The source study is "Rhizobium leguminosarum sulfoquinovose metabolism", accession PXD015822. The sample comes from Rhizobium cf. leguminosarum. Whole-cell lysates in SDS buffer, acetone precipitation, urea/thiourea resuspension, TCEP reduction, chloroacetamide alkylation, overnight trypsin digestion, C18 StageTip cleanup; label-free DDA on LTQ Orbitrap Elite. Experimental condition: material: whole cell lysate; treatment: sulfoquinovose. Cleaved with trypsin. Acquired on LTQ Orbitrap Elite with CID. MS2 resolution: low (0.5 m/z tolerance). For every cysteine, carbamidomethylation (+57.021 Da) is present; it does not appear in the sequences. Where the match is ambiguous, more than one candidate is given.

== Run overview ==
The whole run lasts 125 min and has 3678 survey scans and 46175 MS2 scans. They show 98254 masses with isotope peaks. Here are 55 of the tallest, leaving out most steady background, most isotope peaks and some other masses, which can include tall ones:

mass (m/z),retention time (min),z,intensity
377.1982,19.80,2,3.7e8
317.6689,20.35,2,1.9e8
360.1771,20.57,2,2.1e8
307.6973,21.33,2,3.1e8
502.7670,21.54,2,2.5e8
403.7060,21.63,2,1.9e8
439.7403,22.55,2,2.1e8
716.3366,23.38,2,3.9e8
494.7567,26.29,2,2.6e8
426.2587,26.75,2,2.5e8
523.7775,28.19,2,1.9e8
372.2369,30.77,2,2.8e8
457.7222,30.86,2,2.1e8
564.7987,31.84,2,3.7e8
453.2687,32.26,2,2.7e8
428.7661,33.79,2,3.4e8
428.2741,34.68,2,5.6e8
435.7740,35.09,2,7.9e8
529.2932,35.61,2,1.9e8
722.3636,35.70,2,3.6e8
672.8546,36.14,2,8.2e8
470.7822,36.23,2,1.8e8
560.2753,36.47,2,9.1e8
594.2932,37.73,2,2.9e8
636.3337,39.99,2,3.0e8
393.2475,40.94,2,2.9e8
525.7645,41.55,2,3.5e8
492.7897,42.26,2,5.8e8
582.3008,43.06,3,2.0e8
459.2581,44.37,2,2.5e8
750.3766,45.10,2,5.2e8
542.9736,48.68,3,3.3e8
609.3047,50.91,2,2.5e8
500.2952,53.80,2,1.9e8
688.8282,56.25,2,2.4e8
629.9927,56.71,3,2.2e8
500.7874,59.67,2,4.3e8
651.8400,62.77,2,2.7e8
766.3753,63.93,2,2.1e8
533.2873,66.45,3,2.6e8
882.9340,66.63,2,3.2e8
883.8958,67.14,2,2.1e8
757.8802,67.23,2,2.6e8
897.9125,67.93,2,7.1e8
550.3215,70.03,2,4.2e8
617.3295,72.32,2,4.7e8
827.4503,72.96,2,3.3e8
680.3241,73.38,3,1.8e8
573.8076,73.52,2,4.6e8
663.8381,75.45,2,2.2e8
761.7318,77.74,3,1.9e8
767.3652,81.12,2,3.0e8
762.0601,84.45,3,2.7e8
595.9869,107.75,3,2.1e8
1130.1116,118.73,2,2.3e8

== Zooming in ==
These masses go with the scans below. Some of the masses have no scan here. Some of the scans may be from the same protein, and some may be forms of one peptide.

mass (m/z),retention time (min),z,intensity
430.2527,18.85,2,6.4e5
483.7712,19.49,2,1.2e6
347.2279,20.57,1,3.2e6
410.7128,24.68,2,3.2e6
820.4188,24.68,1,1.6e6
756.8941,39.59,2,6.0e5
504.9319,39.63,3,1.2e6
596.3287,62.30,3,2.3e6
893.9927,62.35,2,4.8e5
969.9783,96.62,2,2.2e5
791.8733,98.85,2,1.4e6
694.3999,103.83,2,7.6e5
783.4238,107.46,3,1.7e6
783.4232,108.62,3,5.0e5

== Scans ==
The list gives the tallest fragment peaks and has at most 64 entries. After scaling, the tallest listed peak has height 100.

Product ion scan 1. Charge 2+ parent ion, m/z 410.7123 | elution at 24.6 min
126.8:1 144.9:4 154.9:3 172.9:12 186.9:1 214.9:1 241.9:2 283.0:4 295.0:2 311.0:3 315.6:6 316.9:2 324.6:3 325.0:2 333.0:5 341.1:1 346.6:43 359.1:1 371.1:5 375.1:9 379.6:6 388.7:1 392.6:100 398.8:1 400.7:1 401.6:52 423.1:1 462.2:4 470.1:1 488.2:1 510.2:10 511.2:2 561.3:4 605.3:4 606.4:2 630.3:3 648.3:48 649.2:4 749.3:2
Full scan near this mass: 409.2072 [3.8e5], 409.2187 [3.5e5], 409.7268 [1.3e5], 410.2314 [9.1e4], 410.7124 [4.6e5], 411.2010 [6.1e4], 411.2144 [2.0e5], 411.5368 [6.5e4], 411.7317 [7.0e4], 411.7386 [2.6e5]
Explained peaks: 333.0 = y2 +WK, 462.2 = y3 +E, 561.3 = y4 +V, 648.3 = y5 +S, 324.6 = y5^2+, 749.3 = y6 +T, 375.1 = y6^2+, 172.9 = b2 +AT, 359.1 = b4 +SV, 488.2 = b5 +E, 630.3 = y5-H2O, 315.6 = y5-H2O^2+, 154.9 = b2-H2O, 241.9 = b3-H2O, 144.9 = a2, 401.6 = prec-H2O^2+, 649.2 = y5 M+1
First choice: ATSVEWK, 0.99
From: Large ribosomal subunit assembly factor BipA (typA, A0A7Y2R854, Rhizobium laguerreae)

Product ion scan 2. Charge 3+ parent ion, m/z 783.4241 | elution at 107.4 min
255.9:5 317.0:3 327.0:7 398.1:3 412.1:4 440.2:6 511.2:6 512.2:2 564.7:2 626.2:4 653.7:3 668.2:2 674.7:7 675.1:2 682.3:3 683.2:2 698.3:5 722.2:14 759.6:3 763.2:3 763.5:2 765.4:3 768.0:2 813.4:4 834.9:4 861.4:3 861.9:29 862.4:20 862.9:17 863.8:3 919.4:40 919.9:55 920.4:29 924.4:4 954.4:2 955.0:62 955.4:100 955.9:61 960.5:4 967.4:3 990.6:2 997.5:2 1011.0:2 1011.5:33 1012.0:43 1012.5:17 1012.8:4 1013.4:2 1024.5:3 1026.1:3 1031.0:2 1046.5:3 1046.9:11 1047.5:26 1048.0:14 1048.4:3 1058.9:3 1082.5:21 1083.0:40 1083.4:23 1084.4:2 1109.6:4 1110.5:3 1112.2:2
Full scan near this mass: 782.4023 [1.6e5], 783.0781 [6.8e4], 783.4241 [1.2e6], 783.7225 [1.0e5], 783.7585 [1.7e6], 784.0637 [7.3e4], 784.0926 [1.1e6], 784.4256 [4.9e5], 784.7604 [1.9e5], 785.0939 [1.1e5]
Explained peaks: 317.0 = y3 +GLK, 813.4 = y15^2+, 861.9 = y16^2+ +P, 919.9 = y17^2+ +D, 955.4 = y18^2+ +A, 1012.0 = y19^2+ +L, 1047.5 = y20^2+ +A, 1083.0 = y21^2+ +A, 722.2 = y21^3+, 327.0 = b4, 440.2 = b5 +L, 626.2 = b7 +AD, 861.4 = b10-H2O
First choice: AIAALADPVGEVIAAWDRPN[Deamidated]GLK, 0.40; alternatively anything else, 0.60
From: Gamma-glutamyl phosphate reductase (proA, A0A154ISP8, Rhizobium leguminosarum), if the peptide is right

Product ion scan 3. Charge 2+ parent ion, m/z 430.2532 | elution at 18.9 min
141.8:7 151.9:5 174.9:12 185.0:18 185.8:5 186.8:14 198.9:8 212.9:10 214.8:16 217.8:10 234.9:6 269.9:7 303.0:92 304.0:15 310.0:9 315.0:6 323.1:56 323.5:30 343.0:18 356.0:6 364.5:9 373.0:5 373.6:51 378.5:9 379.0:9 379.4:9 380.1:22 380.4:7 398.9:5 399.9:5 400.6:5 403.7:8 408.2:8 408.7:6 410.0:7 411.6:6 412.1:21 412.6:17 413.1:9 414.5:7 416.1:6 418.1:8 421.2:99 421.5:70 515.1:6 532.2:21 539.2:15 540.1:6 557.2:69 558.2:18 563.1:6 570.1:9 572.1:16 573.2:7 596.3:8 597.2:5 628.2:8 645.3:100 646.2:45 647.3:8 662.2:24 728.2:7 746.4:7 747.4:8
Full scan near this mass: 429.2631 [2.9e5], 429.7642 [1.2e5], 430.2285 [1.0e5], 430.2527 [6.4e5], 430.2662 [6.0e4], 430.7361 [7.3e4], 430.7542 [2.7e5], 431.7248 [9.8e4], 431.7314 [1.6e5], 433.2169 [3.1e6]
Explained peaks: 174.9 = y1 +R, 303.0 = y2 +K, 418.1 = y3 +D, 532.2 = y4 +N, 645.3 = y5 +L, 323.1 = y5^2+, 746.4 = y6 +T, 373.6 = y6^2+, 557.2 = b5, 515.1 = y4-NH3, 628.2 = y5-NH3, 728.2 = y6-H2O, 310.0 = b3-H2O, 539.2 = b5-H2O, 421.2 = prec-H2O^2+, 558.2 = b5 M+1, 646.2 = y5 M+1
First choice: LTLNDKR, 0.90
From: Gamma-glutamyl phosphate reductase (proA, A0A154ISP8, Rhizobium leguminosarum)

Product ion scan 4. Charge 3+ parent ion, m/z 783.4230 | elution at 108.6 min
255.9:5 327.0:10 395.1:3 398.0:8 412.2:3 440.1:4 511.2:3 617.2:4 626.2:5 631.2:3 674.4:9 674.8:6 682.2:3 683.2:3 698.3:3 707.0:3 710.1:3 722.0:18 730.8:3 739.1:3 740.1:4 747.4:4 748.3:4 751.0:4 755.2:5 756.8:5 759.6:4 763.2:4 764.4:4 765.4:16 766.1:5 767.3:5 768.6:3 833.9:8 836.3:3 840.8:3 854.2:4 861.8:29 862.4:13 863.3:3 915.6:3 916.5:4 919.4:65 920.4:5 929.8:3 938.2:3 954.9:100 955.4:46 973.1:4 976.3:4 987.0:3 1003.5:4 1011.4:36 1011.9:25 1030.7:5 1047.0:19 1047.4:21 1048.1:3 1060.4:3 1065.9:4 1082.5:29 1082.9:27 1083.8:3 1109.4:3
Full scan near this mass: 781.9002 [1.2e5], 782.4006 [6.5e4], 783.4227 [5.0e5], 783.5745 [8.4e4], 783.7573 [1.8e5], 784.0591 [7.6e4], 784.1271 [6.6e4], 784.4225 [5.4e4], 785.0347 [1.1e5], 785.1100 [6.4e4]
Explained peaks: 861.8 = y16^2+, 919.4 = y17^2+ +D, 954.9 = y18^2+ +A, 1011.4 = y19^2+ +L, 1047.4 = y20^2+ +A, 1082.5 = y21^2+ +A, 722.0 = y21^3+, 255.9 = b3 +AIA, 327.0 = b4 +A, 440.1 = b5 +L, 626.2 = b7 +AD
First choice: AIAALADPVGEVIAAWDRPN[Deamidated]GLK, 0.55; alternatively anything else, 0.45
From: Gamma-glutamyl phosphate reductase (proA, A0A154ISP8, Rhizobium leguminosarum), if the peptide is right

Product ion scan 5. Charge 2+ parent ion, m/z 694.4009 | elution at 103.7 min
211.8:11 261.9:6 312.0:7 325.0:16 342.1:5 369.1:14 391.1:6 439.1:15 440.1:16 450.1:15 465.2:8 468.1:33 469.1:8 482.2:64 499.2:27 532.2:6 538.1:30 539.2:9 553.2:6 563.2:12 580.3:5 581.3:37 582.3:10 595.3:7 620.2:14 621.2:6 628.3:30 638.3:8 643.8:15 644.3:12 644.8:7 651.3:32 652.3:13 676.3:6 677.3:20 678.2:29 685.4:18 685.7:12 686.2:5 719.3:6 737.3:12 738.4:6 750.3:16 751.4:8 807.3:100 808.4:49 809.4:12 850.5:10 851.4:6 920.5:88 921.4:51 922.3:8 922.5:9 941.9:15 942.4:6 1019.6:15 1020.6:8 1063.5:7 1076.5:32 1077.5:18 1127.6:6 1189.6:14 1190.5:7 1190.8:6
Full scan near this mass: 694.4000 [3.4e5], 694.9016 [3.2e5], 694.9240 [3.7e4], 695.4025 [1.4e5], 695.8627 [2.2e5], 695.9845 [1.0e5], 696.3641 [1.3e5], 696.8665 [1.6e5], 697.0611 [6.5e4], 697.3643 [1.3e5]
Explained peaks: 261.9 = y2 +SR, 391.1 = y3 +E, 538.1 = y4 +F, 651.3 = y5 +I, 750.3 = y6 +V, 807.3 = y7 +G, 920.5 = y8 +I, 1019.6 = y9 +V, 1076.5 = y10 +G, 1189.6 = y11 +L, 595.3 = y11^2+, 643.8 = y12^2+ +P, 312.0 = b3 +TPL, 369.1 = b4 +G, 468.1 = b5 +V, 581.3 = b6 +I, 638.3 = b7 +G, 737.3 = b8 +V, 850.5 = b9 +I, 450.1 = b5-H2O, 563.2 = b6-H2O, 719.3 = b8-H2O, 553.2 = a6, 685.4 = prec-H2O^2+, 469.1 = b5 M+1, 539.2 = y4 M+1, 582.3 = b6 M+1, 652.3 = y5 M+1, 738.4 = b8 M+1, 751.4 = y6 M+1, 808.4 = y7 M+1, 851.4 = b9 M+1, 921.4 = y8 M+1, 1020.6 = y9 M+1, 1077.5 = y10 M+1, 1190.5 = y11 M+1
First choice: TPLGVIGVIFESR, 0.99
From: Gamma-glutamyl phosphate reductase (proA, A0A154ISP8, Rhizobium leguminosarum)

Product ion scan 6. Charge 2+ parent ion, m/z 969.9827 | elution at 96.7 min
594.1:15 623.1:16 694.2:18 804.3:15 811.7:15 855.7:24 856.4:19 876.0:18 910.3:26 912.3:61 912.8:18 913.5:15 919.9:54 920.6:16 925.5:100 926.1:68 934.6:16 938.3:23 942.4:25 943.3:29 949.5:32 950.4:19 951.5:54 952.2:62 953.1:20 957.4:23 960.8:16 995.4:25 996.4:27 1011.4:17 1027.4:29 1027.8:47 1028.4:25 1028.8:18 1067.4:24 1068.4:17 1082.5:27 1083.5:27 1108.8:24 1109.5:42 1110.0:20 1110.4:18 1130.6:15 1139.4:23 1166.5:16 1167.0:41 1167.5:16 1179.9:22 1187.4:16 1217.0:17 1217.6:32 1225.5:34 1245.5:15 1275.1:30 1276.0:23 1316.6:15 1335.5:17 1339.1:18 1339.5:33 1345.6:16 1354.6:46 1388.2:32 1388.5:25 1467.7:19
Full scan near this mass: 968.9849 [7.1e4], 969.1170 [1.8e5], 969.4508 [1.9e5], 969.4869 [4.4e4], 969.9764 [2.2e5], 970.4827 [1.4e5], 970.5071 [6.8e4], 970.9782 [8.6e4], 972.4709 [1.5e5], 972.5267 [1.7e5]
Explained peaks: 623.1 = y5, 694.2 = y6 +A, 938.3 = y8 +ML, 1067.4 = y9 +E, 1225.5 = y11 +GT, 1354.6 = y12 +E, 1467.7 = y13 +I, 1245.5 = b11, 1316.6 = b12 +A, 960.8 = prec-H2O^2+, 1068.4 = y9 M+1
First choice: DLKDIEGTEMLASFVDR, 0.90
From: Gamma-glutamyl phosphate reductase (proA, A0A154ISP8, Rhizobium leguminosarum)

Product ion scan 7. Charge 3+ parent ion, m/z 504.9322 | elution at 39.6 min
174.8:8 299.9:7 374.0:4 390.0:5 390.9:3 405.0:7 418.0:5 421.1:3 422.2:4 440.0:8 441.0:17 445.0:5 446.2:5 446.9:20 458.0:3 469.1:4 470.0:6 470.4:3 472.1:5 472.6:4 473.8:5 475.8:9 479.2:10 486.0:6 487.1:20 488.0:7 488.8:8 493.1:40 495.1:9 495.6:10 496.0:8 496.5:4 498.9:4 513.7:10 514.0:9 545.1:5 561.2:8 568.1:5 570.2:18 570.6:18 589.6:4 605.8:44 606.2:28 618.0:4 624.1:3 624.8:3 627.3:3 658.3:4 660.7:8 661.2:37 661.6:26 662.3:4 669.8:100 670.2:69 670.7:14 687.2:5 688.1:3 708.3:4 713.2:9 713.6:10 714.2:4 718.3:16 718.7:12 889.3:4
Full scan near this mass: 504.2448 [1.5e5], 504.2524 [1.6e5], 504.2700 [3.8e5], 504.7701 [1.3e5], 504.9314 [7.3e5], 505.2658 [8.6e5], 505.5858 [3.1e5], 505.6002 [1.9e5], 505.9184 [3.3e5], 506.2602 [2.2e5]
Explained peaks: 658.3 = y6, 513.7 = y9^2+ +HAC, 570.6 = y10^2+ +I, 605.8 = y11^2+ +A, 669.8 = y12^2+ +Q, 713.6 = y13^2+ +S, 487.1 = b5, 488.0 = b5 M+1
First choice: SSQAIHACLVEGLK, 0.99
From: Gamma-glutamyl phosphate reductase (proA, A0A154ISP8, Rhizobium leguminosarum)

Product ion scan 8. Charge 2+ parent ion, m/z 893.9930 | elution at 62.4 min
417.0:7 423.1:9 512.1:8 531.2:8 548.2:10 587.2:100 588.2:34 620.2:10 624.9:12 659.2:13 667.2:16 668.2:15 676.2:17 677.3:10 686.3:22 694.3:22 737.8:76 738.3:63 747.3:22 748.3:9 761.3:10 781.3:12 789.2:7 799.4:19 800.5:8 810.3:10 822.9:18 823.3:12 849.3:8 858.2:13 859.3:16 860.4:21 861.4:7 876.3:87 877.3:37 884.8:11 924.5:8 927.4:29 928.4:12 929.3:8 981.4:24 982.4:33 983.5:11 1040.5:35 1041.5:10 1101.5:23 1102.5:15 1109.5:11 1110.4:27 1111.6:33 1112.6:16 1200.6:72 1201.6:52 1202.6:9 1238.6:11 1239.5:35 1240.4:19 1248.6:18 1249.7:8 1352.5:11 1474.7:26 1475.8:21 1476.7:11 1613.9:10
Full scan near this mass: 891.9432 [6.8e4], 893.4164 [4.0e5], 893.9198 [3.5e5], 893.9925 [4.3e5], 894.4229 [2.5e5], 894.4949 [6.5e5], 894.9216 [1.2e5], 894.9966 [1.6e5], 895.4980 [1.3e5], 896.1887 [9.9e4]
Explained peaks: 587.2 = y5, 686.3 = y6 +V, 799.4 = y7 +L, 927.4 = y8 +Q, 1040.5 = y9 +I, 1111.6 = y10 +A, 1248.6 = y11 +H, 624.9 = y11^2+, 1474.7 = y13 +PE, 737.8 = y13^2+, 822.9 = y15^2+ +GL, 676.2 = b7, 747.3 = b8 +A, 860.4 = b9 +I, 1101.5 = b11 +QL, 1200.6 = b12 +V, 781.3 = y7-H2O, 849.3 = y16-H2O^2+, 884.8 = prec-H2O^2+, 588.2 = y5 M+1, 748.3 = b8 M+1, 800.5 = y7 M+1, 861.4 = b9 M+1, 928.4 = y8 M+1, 1041.5 = y9 M+1, 1102.5 = b11 M+1, 1112.6 = y10 M+1, 1201.6 = b12 M+1, 1249.7 = y11 M+1, 1475.8 = y13 M+1
First choice: AAGLPEHAIQLVPVTDR, 0.99
From: Gamma-glutamyl phosphate reductase (proA, A0A154ISP8, Rhizobium leguminosarum)

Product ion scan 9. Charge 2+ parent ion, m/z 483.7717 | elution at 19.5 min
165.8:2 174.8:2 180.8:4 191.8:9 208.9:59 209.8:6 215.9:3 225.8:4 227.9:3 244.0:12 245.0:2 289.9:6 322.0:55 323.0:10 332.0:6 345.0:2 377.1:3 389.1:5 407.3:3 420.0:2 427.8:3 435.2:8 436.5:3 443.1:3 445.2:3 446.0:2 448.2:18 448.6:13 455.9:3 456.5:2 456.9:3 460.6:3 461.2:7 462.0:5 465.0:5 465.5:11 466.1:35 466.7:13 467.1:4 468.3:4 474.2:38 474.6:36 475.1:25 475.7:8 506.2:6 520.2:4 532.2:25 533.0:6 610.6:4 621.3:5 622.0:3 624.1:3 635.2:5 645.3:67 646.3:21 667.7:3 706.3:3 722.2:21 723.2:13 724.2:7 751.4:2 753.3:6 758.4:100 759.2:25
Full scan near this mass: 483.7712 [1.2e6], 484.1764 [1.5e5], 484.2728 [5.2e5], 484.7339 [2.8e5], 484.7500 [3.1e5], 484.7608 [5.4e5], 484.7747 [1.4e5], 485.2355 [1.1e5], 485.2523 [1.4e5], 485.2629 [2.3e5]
Explained peaks: 332.0 = y3 +NAK, 461.2 = y4 +E, 532.2 = y5 +A, 645.3 = y6 +L, 758.4 = y7 +I, 448.2 = y8^2+ +H, 208.9 = b2 +AH, 322.0 = b3 +I, 435.2 = b4 +L, 506.2 = b5 +A, 635.2 = b6 +E, 443.1 = y4-H2O, 474.6 = prec-H2O^2+, 533.0 = y5 M+1, 646.3 = y6 M+1, 759.2 = y7 M+1
First choice: AHILAENAK, 0.99
From: Gamma-glutamyl phosphate reductase (proA, A0A154ISP8, Rhizobium leguminosarum)

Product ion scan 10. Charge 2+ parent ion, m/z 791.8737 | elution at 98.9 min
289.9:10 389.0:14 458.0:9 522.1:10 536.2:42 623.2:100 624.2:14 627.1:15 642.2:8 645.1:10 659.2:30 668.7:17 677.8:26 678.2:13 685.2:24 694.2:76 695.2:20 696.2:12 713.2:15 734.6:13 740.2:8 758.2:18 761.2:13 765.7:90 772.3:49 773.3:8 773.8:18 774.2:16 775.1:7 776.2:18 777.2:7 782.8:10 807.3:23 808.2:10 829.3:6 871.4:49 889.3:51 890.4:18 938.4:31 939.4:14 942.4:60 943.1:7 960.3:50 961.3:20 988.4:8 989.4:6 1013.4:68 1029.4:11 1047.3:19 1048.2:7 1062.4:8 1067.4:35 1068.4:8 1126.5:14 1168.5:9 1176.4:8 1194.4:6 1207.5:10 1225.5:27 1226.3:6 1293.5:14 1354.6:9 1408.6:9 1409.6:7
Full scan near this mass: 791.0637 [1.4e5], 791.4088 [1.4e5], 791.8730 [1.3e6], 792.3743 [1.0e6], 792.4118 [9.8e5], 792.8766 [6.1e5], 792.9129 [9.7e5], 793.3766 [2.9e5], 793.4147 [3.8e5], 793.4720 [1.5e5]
Against scan 6, this peptide measures about 356.22 Da lighter. Recurring here: scan 6's y5, y6, y8, y9, y11 and y12. Shifted by that mass: scan 6's b11 to 889.3 (b8 here), b12 to 960.3 (b9 here).
Explained peaks: 389.0 = y3 +VDR, 536.2 = y4 +F, 623.2 = y5 +S, 694.2 = y6 +A, 807.3 = y7 +L, 938.4 = y8 +M, 1067.4 = y9 +E, 1168.5 = y10 +T, 1225.5 = y11 +G, 1354.6 = y12 +E, 677.8 = y12^2+, 645.1 = b6, 776.2 = b7 +M, 889.3 = b8 +L, 960.3 = b9 +A, 1047.3 = b10 +S, 1194.4 = b11 +F, 1293.5 = b12 +V, 1408.6 = b13 +D, 1207.5 = y11-H2O, 627.1 = b6-H2O, 758.2 = b7-H2O, 871.4 = b8-H2O, 942.4 = b9-H2O, 1029.4 = b10-H2O, 1176.4 = b11-H2O, 782.8 = prec-H2O^2+, 624.2 = y5 M+1, 695.2 = y6 M+1, 777.2 = b7 M+1, 808.2 = y7 M+1, 890.4 = b8 M+1, 939.4 = y8 M+1, 961.3 = b9 M+1, 1048.2 = b10 M+1, 1068.4 = y9 M+1, 1226.3 = y11 M+1, 1409.6 = b13 M+1
First choice: DIEGTEMLASFVDR, 0.99
From: Gamma-glutamyl phosphate reductase (proA, A0A154ISP8, Rhizobium leguminosarum)

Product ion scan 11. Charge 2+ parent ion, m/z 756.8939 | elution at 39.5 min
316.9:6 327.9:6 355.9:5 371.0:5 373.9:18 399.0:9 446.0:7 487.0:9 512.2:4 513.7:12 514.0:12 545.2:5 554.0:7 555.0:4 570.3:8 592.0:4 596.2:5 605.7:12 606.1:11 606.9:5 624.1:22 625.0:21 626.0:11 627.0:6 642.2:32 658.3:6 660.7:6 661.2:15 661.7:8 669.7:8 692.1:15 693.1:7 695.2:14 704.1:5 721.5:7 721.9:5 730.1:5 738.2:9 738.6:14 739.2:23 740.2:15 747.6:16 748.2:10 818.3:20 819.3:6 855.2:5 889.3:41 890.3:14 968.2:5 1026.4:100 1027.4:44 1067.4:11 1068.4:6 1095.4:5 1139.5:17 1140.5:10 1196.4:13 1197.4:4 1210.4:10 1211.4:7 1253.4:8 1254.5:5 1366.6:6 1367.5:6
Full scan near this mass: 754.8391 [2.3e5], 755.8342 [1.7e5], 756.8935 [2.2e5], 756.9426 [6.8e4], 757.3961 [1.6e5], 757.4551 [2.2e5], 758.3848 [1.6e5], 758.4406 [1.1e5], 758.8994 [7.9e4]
Same neutral mass as scan 7, in a different charge state and at about the same time. The peaks in common include that scan's b5, y6, y9^2+, y10^2+, y11^2+ and y12^2+.
Explained peaks: 316.9 = y3 +GLK, 446.0 = y4 +E, 545.2 = y5 +V, 658.3 = y6 +L, 818.3 = y7 +C, 889.3 = y8 +A, 1026.4 = y9 +H, 513.7 = y9^2+, 1139.5 = y10 +I, 570.3 = y10^2+, 1210.4 = y11 +A, 605.7 = y11^2+, 669.7 = y12^2+ +Q, 373.9 = b4, 487.0 = b5 +I, 624.1 = b6 +H, 695.2 = b7 +A, 855.2 = b8 +C, 968.2 = b9 +L, 1067.4 = b10 +V, 1196.4 = b11 +E, 1253.4 = b12 +G, 1366.6 = b13 +L, 660.7 = y12-H2O^2+, 355.9 = b4-H2O, 606.1 = b6-H2O, 596.2 = a6, 747.6 = prec-H2O^2+, 606.9 = b6-H2O M+1, 819.3 = y7 M+1, 890.3 = y8 M+1, 1027.4 = y9 M+1, 1068.4 = b10 M+1, 1140.5 = y10 M+1, 1197.4 = b11 M+1, 1211.4 = y11 M+1, 1254.5 = b12 M+1, 1367.5 = b13 M+1
First choice: SSQAIHACLVEGLK, 0.99
From: Gamma-glutamyl phosphate reductase (proA, A0A154ISP8, Rhizobium leguminosarum)

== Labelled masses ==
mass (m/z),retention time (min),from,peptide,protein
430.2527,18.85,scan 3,LTLNDKR,proA
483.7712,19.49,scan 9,AHILAENAK,proA
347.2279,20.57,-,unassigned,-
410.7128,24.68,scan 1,ATSVEWK,typA
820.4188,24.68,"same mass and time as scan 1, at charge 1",ATSVEWK,typA
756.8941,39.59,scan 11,SSQAIHACLVEGLK,proA
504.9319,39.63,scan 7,SSQAIHACLVEGLK,proA
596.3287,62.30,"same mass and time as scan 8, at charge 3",AAGLPEHAIQLVPVTDR,proA
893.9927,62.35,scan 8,AAGLPEHAIQLVPVTDR,proA
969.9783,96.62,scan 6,DLKDIEGTEMLASFVDR,proA
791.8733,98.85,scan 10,DIEGTEMLASFVDR,proA
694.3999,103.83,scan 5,TPLGVIGVIFESR,proA
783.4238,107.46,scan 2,AIAALADPVGEVIAAWDRPN[Deamidated]GLK (only a guess),"proA, if the peptide is right"
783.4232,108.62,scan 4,AIAALADPVGEVIAAWDRPN[Deamidated]GLK (uncertain),"proA, if the peptide is right"

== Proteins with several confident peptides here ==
- Scans 3, 5, 6, 7, 8, 9, 10 and 11: 7 peptides of Gamma-glutamyl phosphate reductase (proA, A0A154ISP8, Rhizobium leguminosarum). These scans cover residues 53-85, 123-135 and 164-194 of its 427 residues. Scans 2 and 4 may belong here too.